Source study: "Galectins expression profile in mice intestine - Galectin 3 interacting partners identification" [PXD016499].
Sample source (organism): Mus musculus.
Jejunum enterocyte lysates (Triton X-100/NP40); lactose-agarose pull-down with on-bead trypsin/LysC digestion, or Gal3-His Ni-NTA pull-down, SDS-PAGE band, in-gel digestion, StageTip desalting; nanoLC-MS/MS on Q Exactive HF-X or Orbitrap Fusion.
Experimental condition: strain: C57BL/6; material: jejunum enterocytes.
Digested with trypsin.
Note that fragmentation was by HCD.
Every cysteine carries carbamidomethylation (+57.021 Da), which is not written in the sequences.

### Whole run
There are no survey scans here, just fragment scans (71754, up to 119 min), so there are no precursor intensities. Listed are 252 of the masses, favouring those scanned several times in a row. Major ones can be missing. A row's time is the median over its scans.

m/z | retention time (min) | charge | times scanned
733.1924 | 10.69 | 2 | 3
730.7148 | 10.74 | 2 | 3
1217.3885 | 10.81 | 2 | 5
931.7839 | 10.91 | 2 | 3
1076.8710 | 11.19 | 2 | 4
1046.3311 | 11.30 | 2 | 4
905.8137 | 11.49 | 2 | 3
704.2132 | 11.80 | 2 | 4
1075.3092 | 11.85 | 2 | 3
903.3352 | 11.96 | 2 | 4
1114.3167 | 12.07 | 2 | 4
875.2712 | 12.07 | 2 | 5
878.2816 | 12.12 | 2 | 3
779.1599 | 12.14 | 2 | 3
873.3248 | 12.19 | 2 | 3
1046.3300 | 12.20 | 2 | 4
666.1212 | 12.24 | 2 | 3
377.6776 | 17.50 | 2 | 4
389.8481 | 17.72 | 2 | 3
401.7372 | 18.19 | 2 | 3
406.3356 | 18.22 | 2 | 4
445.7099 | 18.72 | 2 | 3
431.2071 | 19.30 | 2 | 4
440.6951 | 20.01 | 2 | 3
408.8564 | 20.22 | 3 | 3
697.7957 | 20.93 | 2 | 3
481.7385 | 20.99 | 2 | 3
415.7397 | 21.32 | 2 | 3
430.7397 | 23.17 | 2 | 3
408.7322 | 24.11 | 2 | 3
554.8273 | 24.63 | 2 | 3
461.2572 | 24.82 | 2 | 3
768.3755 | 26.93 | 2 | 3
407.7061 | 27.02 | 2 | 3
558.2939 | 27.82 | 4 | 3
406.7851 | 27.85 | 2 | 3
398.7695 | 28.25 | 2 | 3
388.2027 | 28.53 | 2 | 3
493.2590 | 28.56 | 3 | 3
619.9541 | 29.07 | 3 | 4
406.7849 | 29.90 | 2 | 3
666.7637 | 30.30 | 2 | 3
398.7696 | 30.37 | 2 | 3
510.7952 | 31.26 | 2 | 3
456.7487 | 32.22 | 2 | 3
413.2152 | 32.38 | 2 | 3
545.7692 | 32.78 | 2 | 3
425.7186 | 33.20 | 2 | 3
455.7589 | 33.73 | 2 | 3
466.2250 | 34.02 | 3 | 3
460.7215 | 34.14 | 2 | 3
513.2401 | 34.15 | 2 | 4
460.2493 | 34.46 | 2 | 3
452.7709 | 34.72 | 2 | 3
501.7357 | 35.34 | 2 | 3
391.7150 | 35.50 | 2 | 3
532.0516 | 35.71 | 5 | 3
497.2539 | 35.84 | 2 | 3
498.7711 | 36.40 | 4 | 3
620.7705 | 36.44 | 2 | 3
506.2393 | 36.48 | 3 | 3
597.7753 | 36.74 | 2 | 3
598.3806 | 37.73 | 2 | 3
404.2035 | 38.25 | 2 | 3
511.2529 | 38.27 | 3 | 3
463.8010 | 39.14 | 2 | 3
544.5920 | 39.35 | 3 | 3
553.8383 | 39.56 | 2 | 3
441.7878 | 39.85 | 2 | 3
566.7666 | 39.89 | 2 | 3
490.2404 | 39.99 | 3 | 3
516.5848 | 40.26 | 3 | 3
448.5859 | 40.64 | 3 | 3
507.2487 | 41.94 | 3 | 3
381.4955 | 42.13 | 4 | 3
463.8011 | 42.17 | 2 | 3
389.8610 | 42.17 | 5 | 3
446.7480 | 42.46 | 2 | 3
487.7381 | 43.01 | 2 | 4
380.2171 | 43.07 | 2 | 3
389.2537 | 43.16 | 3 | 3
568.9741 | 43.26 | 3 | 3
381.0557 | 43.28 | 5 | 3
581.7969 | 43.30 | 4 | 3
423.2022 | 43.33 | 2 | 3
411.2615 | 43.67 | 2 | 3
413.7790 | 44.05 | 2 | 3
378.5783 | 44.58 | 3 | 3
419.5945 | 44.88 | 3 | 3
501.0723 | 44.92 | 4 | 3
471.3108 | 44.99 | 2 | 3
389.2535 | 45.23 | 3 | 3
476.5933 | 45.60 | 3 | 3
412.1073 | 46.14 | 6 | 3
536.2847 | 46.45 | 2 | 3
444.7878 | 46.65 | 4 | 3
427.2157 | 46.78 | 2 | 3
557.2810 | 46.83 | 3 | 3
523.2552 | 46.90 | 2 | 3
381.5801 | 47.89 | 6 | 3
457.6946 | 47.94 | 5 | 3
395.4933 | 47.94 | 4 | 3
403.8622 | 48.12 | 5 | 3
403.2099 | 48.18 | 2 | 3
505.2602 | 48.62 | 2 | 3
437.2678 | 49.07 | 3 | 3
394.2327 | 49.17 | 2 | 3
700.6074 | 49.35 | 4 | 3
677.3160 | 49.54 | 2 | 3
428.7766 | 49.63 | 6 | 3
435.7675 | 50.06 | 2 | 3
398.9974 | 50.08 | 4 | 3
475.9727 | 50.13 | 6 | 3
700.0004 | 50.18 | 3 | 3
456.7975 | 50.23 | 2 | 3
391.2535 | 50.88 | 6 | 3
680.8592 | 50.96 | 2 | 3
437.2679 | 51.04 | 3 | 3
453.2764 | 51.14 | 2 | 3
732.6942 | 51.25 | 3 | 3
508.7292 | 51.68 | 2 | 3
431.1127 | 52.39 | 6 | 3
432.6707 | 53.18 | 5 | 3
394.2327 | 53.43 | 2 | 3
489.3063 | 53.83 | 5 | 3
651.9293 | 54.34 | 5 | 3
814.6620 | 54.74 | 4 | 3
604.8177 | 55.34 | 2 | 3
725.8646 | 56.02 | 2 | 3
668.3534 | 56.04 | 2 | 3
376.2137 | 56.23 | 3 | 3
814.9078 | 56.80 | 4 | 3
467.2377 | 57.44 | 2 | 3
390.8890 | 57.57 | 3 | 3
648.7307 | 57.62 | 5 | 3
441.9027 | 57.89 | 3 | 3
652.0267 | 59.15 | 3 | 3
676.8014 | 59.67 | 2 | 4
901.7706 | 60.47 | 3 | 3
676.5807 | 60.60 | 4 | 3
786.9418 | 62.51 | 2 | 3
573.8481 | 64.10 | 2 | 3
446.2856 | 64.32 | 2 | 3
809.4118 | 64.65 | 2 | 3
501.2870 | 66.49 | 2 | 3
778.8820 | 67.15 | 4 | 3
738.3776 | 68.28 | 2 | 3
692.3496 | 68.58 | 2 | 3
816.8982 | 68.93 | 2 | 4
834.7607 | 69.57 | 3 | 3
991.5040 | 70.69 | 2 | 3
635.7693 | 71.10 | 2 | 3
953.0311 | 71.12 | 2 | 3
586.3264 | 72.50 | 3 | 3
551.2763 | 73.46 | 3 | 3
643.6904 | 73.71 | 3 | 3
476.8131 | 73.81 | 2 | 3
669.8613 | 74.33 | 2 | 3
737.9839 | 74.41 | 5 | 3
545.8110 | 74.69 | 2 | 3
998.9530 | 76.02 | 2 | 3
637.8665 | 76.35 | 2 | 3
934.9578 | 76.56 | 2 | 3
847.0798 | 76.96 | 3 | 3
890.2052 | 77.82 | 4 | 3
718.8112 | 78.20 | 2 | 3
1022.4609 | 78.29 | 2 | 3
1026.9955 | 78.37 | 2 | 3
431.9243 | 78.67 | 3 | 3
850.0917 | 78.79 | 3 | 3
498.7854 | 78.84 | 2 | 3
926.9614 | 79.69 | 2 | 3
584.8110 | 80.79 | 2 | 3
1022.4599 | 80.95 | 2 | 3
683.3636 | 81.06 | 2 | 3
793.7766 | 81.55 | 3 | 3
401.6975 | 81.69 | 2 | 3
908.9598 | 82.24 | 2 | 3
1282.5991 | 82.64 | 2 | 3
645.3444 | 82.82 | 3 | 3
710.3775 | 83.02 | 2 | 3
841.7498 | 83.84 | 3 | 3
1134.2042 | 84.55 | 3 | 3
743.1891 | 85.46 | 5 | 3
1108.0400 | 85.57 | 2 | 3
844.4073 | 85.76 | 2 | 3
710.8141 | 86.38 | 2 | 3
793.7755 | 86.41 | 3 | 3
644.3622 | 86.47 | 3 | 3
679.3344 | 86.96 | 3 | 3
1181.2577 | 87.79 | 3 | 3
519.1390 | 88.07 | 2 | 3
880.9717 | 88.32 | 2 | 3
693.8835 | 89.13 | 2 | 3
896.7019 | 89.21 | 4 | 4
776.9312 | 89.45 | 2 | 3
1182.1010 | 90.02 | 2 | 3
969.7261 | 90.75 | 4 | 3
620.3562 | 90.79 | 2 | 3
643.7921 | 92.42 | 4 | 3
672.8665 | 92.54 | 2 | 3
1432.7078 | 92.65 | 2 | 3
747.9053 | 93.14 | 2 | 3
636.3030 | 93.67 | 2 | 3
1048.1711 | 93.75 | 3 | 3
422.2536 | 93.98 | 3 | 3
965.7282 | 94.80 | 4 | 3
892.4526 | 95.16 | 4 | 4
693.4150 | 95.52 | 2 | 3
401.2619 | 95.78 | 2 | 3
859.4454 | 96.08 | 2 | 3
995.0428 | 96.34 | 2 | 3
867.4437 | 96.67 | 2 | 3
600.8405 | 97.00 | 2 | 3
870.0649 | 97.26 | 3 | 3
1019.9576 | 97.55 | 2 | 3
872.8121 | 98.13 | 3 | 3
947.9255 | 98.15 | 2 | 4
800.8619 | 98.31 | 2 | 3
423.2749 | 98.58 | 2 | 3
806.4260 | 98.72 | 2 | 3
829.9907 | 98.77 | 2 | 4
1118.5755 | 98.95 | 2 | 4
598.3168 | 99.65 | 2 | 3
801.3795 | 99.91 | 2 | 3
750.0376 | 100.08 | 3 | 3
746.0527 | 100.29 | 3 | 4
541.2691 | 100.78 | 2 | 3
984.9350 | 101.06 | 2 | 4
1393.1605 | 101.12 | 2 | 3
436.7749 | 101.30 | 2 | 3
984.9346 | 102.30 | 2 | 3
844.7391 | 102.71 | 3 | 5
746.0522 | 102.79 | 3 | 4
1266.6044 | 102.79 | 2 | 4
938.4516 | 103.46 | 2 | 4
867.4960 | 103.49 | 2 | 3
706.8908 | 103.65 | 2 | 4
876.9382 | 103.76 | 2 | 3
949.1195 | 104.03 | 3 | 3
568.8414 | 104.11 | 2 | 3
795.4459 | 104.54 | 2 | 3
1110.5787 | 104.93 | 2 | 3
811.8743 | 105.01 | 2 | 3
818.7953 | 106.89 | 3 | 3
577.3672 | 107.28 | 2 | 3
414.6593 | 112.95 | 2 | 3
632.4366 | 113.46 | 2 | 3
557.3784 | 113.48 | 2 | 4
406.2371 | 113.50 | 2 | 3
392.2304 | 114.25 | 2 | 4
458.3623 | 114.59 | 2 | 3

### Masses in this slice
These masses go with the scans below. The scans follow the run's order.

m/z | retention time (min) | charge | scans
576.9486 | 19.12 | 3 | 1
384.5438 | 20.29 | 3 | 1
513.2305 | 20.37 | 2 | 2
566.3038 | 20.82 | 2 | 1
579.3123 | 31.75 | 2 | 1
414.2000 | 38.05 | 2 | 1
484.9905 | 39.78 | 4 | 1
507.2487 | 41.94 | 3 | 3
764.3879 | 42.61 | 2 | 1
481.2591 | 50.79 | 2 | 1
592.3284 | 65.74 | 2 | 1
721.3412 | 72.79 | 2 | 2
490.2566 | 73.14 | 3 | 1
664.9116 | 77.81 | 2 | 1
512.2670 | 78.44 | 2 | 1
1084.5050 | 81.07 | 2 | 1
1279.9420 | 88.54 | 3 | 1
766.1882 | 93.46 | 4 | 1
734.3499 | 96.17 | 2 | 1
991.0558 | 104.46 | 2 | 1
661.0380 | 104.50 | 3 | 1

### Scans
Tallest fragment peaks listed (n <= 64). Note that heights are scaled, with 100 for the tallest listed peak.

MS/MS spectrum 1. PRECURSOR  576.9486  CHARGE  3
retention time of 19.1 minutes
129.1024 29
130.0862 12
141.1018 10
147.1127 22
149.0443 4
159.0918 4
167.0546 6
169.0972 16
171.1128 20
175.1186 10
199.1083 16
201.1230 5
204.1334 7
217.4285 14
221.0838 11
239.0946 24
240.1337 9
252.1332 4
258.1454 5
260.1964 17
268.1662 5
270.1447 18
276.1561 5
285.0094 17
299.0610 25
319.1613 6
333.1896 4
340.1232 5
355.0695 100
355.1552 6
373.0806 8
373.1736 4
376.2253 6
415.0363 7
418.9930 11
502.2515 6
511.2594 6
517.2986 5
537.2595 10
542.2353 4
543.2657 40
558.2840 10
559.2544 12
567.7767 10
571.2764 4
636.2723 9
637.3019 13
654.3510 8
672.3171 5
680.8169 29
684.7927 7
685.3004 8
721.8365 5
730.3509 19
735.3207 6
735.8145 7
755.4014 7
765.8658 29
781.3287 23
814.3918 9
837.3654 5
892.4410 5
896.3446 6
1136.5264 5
Fragment assignments:
147.11 y1
260.20 y2
517.30 y4
654.35 y5
755.40 y6
511.26 y8++
1136.53 y9
637.30 y10++
680.82 y11++
730.35 y12++
765.87 y13++
814.39 y14++
543.27 y14+++
199.11 b2
270.14 b3
837.37 b8
735.32 b13++
129.10 y1-H2O
130.09 y1-NH3
502.25 y8-H2O++
721.84 y12-NH3++
252.13 b3-H2O
171.11 a2
571.28 parent-NH3+++
240.13 internal AVS-H2O
258.15 internal AVS
268.17 internal PAV
340.12 internal SHD
Possible identities:
1) TPAVSHDEHTHQEIK (prob. 99%)

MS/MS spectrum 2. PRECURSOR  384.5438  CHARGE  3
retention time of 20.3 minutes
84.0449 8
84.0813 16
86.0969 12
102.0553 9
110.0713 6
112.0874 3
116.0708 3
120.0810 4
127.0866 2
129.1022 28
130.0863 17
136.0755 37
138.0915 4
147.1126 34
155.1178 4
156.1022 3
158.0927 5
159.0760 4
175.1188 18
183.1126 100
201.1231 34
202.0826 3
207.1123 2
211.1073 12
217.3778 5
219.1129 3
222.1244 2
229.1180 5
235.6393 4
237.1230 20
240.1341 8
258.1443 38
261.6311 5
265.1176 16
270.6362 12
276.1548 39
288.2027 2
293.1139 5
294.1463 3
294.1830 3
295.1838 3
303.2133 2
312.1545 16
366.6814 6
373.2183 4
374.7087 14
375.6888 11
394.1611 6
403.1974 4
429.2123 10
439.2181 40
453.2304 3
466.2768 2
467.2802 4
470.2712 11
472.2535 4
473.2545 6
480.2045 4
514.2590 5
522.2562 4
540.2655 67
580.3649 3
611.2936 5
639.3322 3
Fragment assignments:
175.12 y1
373.22 y3
470.27 y4
235.64 y4++
258.14 b2
514.26 b5
158.09 y1-NH3
240.13 b2-H2O
84.04 Imm-E-H2O
84.08 Imm-K-NH3
102.06 Imm-E
112.09 Imm-R-NH3
Possible identities:
1) KEGQAPAPPTR (prob. 90%)

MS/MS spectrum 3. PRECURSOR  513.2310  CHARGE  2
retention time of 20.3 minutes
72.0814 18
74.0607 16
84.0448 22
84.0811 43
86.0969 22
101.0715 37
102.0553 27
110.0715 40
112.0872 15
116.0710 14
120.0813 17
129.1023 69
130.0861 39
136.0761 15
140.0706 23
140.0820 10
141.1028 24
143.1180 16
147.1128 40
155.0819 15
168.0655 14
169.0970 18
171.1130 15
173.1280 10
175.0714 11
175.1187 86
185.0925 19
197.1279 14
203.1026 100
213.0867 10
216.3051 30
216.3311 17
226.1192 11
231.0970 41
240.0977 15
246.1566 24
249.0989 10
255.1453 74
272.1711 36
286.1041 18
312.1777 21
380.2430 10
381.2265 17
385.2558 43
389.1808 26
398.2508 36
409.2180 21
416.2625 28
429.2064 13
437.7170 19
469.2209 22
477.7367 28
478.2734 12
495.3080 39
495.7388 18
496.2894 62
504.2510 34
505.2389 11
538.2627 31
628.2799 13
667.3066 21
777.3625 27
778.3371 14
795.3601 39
Fragment assignments:
175.12 y1
246.16 y2
409.22 y3
538.26 y4
667.31 y5
795.36 y6
231.10 b2
777.36 y6-H2O
778.34 y6-NH3
389.18 y6-H2O++
213.09 b2-H2O
74.06 a1
203.10 a2
84.04 Imm-E-H2O
101.07 Imm-Q
102.06 Imm-E
112.09 Imm-R-NH3
136.08 Imm-Y
Possible identities:
1) TEQEEYAR (prob. 99%)

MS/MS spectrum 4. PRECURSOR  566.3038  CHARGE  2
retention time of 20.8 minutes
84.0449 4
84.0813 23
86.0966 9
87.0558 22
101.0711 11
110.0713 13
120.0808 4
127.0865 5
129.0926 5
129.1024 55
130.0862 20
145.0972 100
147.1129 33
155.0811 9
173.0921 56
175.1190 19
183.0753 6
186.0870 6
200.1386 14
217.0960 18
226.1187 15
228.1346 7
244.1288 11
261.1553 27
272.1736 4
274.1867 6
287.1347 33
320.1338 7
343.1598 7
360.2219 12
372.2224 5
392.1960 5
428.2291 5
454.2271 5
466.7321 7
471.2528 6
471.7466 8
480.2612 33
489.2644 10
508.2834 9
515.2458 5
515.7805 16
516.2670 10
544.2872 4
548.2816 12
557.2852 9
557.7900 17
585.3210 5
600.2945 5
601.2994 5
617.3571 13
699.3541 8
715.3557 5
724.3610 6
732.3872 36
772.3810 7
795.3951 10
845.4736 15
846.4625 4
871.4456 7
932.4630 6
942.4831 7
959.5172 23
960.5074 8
Fragment assignments:
147.11 y1
261.16 y2
360.22 y3
489.26 y4
617.36 y5
732.39 y6
845.47 y7
959.52 y8
480.26 y8++
515.78 y9++
173.09 b2
287.13 b3
515.25 b5
772.38 b7
871.45 b8
129.10 y1-H2O
130.09 y1-NH3
244.13 y2-NH3
471.25 y4-H2O
715.36 y6-NH3
942.48 y8-NH3
471.75 y8-NH3++
155.08 b2-H2O
145.10 a2
557.79 parent-NH3++
186.09 internal AN
200.14 internal NL-CO
228.13 internal NL
343.16 internal NLD
84.04 Imm-E-H2O
84.08 Imm-K-NH3
86.10 Imm-L/I
87.06 Imm-N
Possible identities:
1) TANLDKEVNK (prob. 99%)

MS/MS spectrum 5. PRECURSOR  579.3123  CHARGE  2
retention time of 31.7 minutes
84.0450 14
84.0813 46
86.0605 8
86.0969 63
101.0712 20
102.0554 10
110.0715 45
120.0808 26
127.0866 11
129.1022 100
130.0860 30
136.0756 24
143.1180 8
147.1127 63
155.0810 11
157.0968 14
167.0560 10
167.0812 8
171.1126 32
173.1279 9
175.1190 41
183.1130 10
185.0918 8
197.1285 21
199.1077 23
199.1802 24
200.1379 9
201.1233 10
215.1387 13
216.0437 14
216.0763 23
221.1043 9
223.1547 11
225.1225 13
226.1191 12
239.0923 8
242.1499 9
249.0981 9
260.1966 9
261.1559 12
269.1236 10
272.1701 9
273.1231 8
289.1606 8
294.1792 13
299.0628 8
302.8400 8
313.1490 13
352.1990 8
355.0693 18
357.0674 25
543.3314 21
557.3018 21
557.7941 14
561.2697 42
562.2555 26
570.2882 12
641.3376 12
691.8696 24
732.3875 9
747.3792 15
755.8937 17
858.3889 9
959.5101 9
Against scan 4, this peptide measures about 26.02 Da heavier. Recurring here: scan 4's y1, y2, y6 and y8. Moved by the same mass: scan 4's b2 to 199.11, b3 to 313.15.
Fragment assignments:
147.11 y1
261.16 y2
732.39 y6
959.51 y8
199.11 b2
313.15 b3
129.10 y1-H2O
130.09 y1-NH3
171.11 a2
84.05 Imm-E-H2O
84.08 Imm-K-NH3
86.10 Imm-L/I
102.06 Imm-E
Possible identities:
1) (+26)-TANLDKEVNK (prob. 80%)

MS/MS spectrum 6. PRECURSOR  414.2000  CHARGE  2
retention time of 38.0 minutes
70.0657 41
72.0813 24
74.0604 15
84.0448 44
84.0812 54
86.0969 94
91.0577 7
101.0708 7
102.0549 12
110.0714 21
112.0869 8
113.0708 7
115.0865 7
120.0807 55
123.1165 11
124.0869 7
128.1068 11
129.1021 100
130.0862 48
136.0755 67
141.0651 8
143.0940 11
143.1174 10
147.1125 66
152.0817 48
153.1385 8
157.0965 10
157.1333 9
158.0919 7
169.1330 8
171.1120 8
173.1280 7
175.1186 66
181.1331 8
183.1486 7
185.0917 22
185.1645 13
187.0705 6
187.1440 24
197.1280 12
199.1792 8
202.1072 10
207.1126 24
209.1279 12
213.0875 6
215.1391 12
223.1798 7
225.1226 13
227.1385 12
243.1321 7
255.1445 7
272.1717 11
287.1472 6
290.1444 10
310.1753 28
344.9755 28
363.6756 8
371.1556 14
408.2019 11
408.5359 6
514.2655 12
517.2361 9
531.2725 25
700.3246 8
Fragment assignments:
147.11 y1
310.18 y2
514.27 y4
700.32 y6
185.09 b2
371.16 b4
129.10 y1-H2O
130.09 y1-NH3
157.10 a2
74.06 Imm-T
84.04 Imm-E-H2O
84.08 Imm-K-NH3
102.05 Imm-E
120.08 Imm-F
136.08 Imm-Y
Possible identities:
1) (+26)-TGEGFYK (prob. 90%)

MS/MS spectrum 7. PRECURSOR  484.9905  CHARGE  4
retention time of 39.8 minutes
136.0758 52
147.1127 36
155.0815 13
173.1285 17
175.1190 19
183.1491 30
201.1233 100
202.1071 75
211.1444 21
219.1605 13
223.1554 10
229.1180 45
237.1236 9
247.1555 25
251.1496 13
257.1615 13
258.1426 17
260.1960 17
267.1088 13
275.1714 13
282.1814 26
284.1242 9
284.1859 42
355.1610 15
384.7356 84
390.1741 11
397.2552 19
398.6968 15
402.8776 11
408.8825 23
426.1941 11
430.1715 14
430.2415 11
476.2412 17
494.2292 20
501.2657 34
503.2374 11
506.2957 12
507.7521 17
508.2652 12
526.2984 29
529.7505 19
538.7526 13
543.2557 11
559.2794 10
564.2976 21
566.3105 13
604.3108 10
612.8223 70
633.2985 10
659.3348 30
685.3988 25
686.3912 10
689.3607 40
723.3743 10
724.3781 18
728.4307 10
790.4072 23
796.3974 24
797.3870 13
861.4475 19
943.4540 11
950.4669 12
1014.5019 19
Fragment assignments:
147.11 y1
260.20 y2
397.26 y3
526.30 y4
689.36 y5
790.41 y6
861.45 y7
503.24 b9++
538.75 b10++
390.17 b3-H2O
633.30 b5-H2O
494.23 b9-H2O++
529.75 b10-H2O++
284.12 internal PGE
355.16 internal PGEA
430.17 internal YEH
543.26 internal YEHI
136.08 Imm-Y
Possible identities:
1) (ac)-LHDKDPGEAAATYEHIK (prob. 55%)

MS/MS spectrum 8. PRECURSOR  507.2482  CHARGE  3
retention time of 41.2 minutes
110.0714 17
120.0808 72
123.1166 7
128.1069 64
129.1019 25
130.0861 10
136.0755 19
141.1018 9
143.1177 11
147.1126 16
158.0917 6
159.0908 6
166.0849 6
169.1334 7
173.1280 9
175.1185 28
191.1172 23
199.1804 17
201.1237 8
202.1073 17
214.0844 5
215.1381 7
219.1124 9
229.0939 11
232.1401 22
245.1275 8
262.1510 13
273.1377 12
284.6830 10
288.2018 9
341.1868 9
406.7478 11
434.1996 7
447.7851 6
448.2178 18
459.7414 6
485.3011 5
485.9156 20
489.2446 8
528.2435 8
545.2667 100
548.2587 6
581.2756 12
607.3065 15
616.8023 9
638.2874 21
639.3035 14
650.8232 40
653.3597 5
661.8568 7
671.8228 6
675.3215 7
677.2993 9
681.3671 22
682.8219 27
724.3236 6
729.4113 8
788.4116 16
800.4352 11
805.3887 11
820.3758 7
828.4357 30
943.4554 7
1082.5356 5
Fragment assignments:
175.12 y1
232.14 y2
448.22 y4
545.27 y5
273.14 y5++
639.30 y11++
682.82 y12++
681.37 b6
341.19 b6++
828.44 b7
158.09 y1-NH3
528.24 y5-NH3
943.46 y9-CH4SO
607.31 y11-CH4SO++
650.82 y12-CH4SO++
128.11 a1
215.14 a2
800.44 a7
485.92 parent-CH4SO+++
191.12 internal AF-CO
219.11 internal AF
120.08 Imm-F
Possible identities:
1) (ac)-LSNRPAFM(ox)PSEGR (prob. 85%)

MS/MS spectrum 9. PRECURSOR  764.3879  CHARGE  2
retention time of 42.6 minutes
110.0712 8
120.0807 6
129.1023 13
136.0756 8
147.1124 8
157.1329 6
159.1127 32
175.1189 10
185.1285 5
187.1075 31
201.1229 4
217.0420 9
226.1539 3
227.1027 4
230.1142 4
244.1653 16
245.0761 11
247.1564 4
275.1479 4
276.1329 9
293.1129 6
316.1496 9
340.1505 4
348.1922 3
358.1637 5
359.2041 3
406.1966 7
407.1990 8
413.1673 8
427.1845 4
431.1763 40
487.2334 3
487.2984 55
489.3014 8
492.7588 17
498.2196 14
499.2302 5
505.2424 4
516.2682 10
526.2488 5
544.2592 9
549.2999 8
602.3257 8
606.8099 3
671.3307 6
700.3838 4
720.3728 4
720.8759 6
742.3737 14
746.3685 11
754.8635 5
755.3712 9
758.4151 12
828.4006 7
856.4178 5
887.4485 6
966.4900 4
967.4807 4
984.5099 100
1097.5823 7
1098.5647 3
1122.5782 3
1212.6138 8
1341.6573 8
Fragment assignments:
147.11 y1
487.30 y4
602.33 y5
758.42 y7
887.45 y8
984.51 y9
492.76 y9++
1097.58 y10
549.30 y10++
1212.61 y11
606.81 y11++
1341.66 y12
671.33 y12++
720.88 y13++
187.11 b2
316.15 b3
431.18 b4
544.26 b5
129.10 y1-H2O
966.49 y9-H2O
967.48 y9-NH3
413.17 b4-H2O
526.25 b5-H2O
159.11 a2
516.27 a5
755.37 parent-H2O++
227.10 internal PE
245.08 internal ED
498.22 internal PEGVD
Possible identities:
1) SVEDLPEGVDPSRK (prob. 99%)

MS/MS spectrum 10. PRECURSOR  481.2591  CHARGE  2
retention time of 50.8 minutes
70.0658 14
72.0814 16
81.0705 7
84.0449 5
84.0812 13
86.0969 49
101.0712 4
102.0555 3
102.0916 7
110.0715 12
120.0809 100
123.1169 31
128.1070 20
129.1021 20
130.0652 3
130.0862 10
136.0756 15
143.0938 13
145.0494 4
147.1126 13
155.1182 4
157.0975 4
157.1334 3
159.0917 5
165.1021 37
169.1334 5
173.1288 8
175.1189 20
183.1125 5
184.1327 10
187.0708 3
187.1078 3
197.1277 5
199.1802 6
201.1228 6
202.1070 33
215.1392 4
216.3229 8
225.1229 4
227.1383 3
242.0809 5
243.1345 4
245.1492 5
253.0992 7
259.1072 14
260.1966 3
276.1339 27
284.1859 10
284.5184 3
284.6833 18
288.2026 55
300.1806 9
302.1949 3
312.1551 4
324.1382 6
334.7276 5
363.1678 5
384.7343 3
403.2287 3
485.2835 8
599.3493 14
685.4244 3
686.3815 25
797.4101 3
Fragment assignments:
175.12 y1
288.20 y2
403.23 y3
599.35 y5
300.18 y5++
686.38 y6
276.13 b2
363.17 b3
797.41 y7-NH3
259.11 b2-NH3
169.13 internal PV-CO
197.13 internal PV
312.16 internal PVD
70.07 Imm-P
72.08 Imm-V
84.04 Imm-Q-NH3
86.10 Imm-L/I
101.07 Imm-Q
120.08 Imm-F
Possible identities:
1) FQSPVDIR (prob. 99%)

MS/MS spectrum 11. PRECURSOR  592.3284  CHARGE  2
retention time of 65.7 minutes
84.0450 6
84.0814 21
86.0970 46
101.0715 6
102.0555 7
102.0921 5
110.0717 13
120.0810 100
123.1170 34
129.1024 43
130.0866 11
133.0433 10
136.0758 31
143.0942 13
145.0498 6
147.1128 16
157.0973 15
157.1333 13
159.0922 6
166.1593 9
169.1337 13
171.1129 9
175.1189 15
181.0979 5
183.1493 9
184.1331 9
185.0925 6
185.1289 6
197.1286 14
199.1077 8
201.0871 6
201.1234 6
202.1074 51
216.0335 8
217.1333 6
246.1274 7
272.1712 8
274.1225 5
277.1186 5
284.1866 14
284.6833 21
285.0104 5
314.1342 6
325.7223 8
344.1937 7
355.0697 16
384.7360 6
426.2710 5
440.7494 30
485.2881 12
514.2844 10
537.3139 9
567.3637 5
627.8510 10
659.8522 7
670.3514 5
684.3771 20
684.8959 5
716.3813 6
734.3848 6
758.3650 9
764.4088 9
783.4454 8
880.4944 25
Fragment assignments:
147.11 y1
684.38 y5
783.45 y6
880.49 y7
440.75 y7++
514.28 y8++
157.10 b2
130.09 y1-NH3
129.10 a2
734.38 internal PVFDKF
84.08 Imm-K-NH3
120.08 Imm-F
Possible identities:
1) GVFPVFDKFK (prob. 99%)

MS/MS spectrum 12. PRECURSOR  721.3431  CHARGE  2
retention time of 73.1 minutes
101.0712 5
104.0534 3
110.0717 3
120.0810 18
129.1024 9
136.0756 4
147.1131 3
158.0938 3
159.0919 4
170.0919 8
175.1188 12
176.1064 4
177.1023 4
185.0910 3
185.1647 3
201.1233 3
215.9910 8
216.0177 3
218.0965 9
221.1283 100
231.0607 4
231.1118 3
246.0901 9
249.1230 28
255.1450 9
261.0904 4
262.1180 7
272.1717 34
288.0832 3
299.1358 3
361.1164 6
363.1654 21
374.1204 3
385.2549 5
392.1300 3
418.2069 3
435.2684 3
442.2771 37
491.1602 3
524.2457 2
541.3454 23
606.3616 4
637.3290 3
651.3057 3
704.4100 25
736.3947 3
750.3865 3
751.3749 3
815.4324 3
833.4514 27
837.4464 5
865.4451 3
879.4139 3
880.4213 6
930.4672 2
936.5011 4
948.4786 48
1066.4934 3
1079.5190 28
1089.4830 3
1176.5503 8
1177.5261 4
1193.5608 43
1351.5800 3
Fragment assignments:
175.12 y1
272.17 y2
385.25 y3
442.28 y4
541.35 y5
704.41 y6
833.45 y7
948.48 y8
1079.52 y9
1193.56 y10
249.12 b2
363.17 b3
158.09 y1-NH3
255.15 y2-NH3
930.47 y8-H2O
231.11 b2-H2O
221.13 a2
218.10 internal NM-CO
246.09 internal NM
262.12 internal FN
361.12 internal NMD
104.05 Imm-M
120.08 Imm-F
136.08 Imm-Y
Possible identities:
1) TFNMDEYVGLPR (prob. 99%)

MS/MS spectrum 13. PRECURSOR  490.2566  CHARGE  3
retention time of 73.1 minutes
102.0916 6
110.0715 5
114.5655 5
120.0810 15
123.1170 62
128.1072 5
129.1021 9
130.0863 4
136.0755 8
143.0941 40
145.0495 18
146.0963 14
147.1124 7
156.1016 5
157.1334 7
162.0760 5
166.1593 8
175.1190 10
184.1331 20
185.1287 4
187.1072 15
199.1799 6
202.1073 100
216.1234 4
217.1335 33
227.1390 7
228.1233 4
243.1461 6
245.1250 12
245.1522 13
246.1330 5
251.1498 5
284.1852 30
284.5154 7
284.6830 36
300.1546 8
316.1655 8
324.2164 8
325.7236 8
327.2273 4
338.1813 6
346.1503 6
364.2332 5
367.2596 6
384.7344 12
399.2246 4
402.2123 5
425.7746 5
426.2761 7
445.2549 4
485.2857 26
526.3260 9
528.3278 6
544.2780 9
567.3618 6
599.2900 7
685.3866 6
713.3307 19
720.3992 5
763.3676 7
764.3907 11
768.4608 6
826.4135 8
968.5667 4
Fragment assignments:
175.12 y1
599.29 y5
713.33 y6
826.41 y7
245.13 b2
316.17 b3
544.28 b5
217.13 a2
110.07 Imm-H
120.08 Imm-F
Possible identities:
1) (+26)-AFALDVINSAHER (prob. 70%)

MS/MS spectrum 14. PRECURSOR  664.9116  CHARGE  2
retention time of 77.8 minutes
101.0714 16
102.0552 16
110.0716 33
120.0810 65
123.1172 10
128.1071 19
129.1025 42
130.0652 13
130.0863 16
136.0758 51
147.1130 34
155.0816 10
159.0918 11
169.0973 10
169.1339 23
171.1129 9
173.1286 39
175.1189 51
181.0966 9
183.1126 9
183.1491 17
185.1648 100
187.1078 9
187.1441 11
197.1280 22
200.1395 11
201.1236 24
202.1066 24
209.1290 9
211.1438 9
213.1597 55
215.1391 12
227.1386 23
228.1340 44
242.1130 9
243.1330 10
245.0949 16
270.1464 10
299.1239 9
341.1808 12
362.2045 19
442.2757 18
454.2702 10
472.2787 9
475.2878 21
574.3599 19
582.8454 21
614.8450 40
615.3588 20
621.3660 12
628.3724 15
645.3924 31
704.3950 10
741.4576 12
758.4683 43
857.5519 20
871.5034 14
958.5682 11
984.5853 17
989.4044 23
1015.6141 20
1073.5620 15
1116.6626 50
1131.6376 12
Fragment assignments:
147.11 y1
362.20 y4
475.29 y5
574.36 y6
645.39 y7
857.55 y9
1015.61 y11
1116.66 y12
213.16 b2
472.28 b5
129.10 y1-H2O
130.09 y1-NH3
200.14 y2-H2O
201.12 y2-NH3
628.37 y7-NH3
741.46 y8-NH3
454.27 b5-H2O
185.16 a2
Possible identities:
1) LVTGTVLAVLGSAK (prob. 99%)

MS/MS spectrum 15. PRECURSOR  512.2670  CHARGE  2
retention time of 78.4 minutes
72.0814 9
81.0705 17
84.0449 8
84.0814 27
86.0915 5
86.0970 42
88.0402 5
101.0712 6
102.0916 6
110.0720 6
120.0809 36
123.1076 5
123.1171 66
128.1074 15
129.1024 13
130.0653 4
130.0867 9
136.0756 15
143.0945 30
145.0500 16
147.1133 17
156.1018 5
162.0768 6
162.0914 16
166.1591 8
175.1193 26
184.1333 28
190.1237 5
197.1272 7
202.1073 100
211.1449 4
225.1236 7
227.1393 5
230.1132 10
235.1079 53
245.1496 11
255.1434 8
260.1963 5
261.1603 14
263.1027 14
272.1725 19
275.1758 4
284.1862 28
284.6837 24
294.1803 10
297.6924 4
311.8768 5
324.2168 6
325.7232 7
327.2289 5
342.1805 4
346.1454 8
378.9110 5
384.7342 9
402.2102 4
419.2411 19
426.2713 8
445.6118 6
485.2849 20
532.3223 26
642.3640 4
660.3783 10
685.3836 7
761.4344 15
Fragment assignments:
175.12 y1
272.17 y2
419.24 y3
532.32 y4
660.38 y5
761.43 y6
263.10 b2
255.14 y2-NH3
402.21 y3-NH3
346.15 b3-H2O
88.04 a1
235.11 a2
84.04 Imm-Q-NH3
86.10 Imm-L/I
101.07 Imm-Q
120.08 Imm-F
Possible identities:
1) DFTQLFPR (prob. 99%)

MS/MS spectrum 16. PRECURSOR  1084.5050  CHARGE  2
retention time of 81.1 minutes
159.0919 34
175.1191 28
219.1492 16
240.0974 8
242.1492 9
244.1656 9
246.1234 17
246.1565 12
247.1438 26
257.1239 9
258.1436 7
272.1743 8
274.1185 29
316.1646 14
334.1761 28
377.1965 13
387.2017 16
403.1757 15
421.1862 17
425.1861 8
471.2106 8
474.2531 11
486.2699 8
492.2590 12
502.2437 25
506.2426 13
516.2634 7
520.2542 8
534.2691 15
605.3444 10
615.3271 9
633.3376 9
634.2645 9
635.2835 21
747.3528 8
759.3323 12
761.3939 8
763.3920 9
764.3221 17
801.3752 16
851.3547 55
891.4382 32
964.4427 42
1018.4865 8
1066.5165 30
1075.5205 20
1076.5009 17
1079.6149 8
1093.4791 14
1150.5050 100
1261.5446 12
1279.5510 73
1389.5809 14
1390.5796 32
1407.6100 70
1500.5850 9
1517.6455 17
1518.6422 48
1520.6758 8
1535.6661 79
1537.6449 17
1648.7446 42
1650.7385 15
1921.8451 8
Fragment assignments:
175.12 y1
246.16 y2
377.20 y3
506.24 y4
635.28 y5
764.32 y6
851.35 y7
964.44 y8
1093.48 y9
1150.51 y10
1279.55 y11
1407.61 y12
1535.67 y13
1648.74 y14
1921.85 y16
247.14 b2
334.18 b3
520.25 b4
633.34 b5
761.39 b6
1018.49 b8
1075.52 b9
1261.54 y11-H2O
1389.58 y12-H2O
1390.58 y12-NH3
1517.65 y13-H2O
1518.64 y13-NH3
759.33 y13-H2O++
316.16 b3-H2O
502.24 b4-H2O
615.33 b5-H2O
219.15 a2
492.26 a4
605.34 a5
242.15 internal LQ
246.12 internal SW-CO
257.12 internal QQ
274.12 internal SW
387.20 internal SWL
403.18 internal FSW-H2O
421.19 internal FSW
534.27 internal FSWL
159.09 Imm-W
Possible identities:
1) VFSWLQQEGELSEEEMAR (prob. 99%)

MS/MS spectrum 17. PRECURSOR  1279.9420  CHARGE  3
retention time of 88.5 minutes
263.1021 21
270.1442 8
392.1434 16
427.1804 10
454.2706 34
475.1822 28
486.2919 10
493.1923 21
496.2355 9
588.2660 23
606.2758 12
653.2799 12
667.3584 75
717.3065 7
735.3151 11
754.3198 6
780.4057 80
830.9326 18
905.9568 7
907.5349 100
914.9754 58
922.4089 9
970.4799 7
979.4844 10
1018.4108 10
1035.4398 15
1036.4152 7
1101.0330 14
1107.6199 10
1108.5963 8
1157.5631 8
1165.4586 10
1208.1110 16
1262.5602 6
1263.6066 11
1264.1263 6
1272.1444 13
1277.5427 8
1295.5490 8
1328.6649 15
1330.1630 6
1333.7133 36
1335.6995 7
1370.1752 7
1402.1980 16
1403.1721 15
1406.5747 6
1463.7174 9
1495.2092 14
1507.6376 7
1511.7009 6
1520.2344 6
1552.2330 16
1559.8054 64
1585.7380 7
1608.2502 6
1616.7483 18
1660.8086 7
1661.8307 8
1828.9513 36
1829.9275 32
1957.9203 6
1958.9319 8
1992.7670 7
Fragment assignments:
486.29 y4
907.53 y8
454.27 y8++
1107.62 y10
1333.71 y12
667.36 y12++
1559.81 y14
780.41 y14++
830.93 y15++
1828.95 y17
914.98 y17++
979.48 y18++
1101.03 y20++
1157.56 y21++
1208.11 y22++
1272.14 y23++
1328.66 y24++
1402.20 y25++
1495.21 y26++
1552.23 y27++
1616.75 y28++
263.10 b2
392.14 b3
493.19 b4
606.28 b5
735.32 b6
1035.44 b8
1295.55 b10
905.96 y17-H2O++
970.48 y18-H2O++
1263.61 y23-NH3++
1608.25 y28-NH3++
475.18 b4-H2O
588.27 b5-H2O
717.31 b6-H2O
1018.41 b8-NH3
1165.46 b9-NH3
1277.54 b10-H2O
1406.57 b11-NH3
1507.64 b12-NH3
270.14 internal PAT
427.18 internal EEPA
496.24 internal PATPE
653.28 internal PEPEAE
Possible identities:
1) DFETLENWM(ox)LQTLNEEPATPEPEAEPPRAPELK (prob. 99%)

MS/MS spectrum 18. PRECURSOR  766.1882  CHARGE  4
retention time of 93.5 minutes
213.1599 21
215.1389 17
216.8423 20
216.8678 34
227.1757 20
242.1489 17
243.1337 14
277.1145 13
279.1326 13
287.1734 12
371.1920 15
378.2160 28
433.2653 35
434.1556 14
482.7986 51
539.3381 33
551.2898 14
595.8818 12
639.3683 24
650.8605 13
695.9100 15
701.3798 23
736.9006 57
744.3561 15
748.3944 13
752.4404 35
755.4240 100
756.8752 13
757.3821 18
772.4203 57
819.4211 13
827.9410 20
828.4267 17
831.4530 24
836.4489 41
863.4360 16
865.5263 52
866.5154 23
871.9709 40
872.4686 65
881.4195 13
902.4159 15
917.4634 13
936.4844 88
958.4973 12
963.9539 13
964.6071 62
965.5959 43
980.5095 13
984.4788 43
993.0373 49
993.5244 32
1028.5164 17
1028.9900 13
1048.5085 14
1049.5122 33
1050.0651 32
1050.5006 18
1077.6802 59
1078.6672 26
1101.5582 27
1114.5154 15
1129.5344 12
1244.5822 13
Fragment assignments:
755.42 y6
378.22 y6++
650.86 y11++
701.38 y12++
736.90 y13++
772.42 y14++
836.45 y15++
871.97 y16++
936.48 y17++
993.04 y18++
752.44 b8
865.53 b9
433.27 b9++
964.61 b10
482.80 b10++
1077.68 b11
539.34 b11++
595.88 b12++
827.94 y15-NH3++
213.16 internal VL
215.14 internal LE-CO
227.18 internal LL
243.13 internal LE
872.47 y16++ isotope
Possible identities:
1) GVLRPGTALVLLEAQAATGFIIDPVNNRR (prob. 90%)

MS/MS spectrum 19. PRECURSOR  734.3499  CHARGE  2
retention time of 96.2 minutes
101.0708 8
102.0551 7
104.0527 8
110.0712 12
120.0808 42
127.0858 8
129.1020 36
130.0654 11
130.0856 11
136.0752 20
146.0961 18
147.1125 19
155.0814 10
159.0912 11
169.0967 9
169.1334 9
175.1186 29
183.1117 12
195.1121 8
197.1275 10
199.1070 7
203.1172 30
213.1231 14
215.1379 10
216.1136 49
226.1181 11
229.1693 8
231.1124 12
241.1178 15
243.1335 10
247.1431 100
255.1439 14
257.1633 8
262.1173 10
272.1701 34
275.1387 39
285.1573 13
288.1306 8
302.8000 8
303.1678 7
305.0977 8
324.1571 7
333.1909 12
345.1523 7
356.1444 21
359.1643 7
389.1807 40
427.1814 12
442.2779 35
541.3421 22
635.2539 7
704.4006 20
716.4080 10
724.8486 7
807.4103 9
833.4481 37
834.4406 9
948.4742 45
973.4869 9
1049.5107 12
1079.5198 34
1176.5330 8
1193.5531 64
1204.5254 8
Compared with scan 12, the neutral mass is about 26.01 Da heavier. The peaks in common include scan 12's y2, y4, y5, y6, y7, y8, y9 and y10. Shifted by that mass: scan 12's b2 to 275.14, b3 to 389.18.
Fragment assignments:
175.12 y1
272.17 y2
442.28 y4
541.34 y5
704.40 y6
833.45 y7
948.47 y8
1079.52 y9
1193.55 y10
275.14 b2
389.18 b3
635.25 b5
255.14 y2-NH3
1176.53 y10-NH3
247.14 a2
262.12 internal FN
102.06 Imm-E
104.05 Imm-M
120.08 Imm-F
136.08 Imm-Y
Possible identities:
1) (+26)-TFNMDEYVGLPR (prob. 60%)

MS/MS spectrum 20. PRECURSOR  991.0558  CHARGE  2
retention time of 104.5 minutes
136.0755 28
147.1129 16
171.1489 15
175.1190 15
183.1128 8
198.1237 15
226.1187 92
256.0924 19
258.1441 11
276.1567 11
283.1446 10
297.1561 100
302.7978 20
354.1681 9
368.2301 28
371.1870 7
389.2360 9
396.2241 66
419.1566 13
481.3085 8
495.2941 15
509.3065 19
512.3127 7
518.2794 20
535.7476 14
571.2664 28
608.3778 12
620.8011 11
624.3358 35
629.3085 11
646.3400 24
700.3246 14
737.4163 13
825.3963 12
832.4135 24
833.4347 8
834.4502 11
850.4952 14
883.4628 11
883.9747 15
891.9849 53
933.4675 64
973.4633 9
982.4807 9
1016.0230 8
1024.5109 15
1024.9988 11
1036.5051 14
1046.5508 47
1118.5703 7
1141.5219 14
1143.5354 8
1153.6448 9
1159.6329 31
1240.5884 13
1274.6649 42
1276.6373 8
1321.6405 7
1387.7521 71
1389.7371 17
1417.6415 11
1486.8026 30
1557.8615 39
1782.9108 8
Fragment assignments:
147.11 y1
276.16 y2
389.24 y3
518.28 y4
646.34 y5
832.41 y6
933.47 y7
1046.55 y8
1159.63 y9
1274.66 y10
1387.75 y11
1486.80 y12
1557.86 y13
891.98 y15++
495.29 b5
258.14 y2-H2O
629.31 y5-NH3
834.45 y14-H2O++
883.46 y15-NH3++
171.15 a2
198.12 internal PQ-CO
226.12 internal PQ
297.16 internal PQA
396.22 internal VPQA
509.31 internal PQAVL
624.34 internal PQAVLD
Possible identities:
1) VVPQAVLDLLTWQELEK (prob. 99%)

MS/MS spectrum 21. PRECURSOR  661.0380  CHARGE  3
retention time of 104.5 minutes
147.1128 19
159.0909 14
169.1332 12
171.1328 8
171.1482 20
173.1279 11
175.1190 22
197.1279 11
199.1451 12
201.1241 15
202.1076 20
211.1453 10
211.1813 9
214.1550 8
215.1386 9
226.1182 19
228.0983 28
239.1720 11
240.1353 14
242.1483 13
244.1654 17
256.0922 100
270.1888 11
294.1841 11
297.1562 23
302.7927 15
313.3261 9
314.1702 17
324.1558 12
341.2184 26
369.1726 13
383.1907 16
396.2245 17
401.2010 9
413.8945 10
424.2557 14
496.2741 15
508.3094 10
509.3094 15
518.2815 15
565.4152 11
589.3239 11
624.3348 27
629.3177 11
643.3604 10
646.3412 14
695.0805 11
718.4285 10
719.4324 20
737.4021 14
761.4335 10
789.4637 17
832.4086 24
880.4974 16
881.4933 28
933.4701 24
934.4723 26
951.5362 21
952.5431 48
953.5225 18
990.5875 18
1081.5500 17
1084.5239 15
The same neutral mass as scan 20, at another charge and at about the same time. Recurring here: scan 20's y1, y4, y5 and y7.
Fragment assignments:
147.11 y1
518.28 y4
646.34 y5
933.47 y7
199.15 b2
424.26 b4
629.32 y5-NH3
171.15 a2
159.09 Imm-W
934.47 y7 isotope
Possible identities:
1) VVPQAVLDLLTWQELEK (prob. 90%)

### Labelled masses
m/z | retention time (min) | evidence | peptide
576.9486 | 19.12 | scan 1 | TPAVSHDEHTHQEIK
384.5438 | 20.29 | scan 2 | KEGQAPAPPTR
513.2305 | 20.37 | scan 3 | TEQEEYAR
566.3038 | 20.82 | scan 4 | TANLDKEVNK
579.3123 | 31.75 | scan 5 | (+26)-TANLDKEVNK (uncertain)
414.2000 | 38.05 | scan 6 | (+26)-TGEGFYK
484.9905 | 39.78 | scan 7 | (ac)-LHDKDPGEAAATYEHIK (uncertain)
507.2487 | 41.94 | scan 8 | (ac)-LSNRPAFM(ox)PSEGR
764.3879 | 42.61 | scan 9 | SVEDLPEGVDPSRK
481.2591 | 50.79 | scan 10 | FQSPVDIR
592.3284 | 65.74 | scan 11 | GVFPVFDKFK
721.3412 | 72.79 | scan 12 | TFNMDEYVGLPR
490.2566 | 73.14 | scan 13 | (+26)-AFALDVINSAHER (uncertain)
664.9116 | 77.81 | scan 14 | LVTGTVLAVLGSAK
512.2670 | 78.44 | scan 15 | DFTQLFPR
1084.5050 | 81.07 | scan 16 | VFSWLQQEGELSEEEMAR
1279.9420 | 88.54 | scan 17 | DFETLENWM(ox)LQTLNEEPATPEPEAEPPRAPELK
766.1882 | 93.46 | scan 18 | GVLRPGTALVLLEAQAATGFIIDPVNNRR
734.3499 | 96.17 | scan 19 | (+26)-TFNMDEYVGLPR (uncertain)
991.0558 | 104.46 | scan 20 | VVPQAVLDLLTWQELEK
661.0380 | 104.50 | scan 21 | VVPQAVLDLLTWQELEK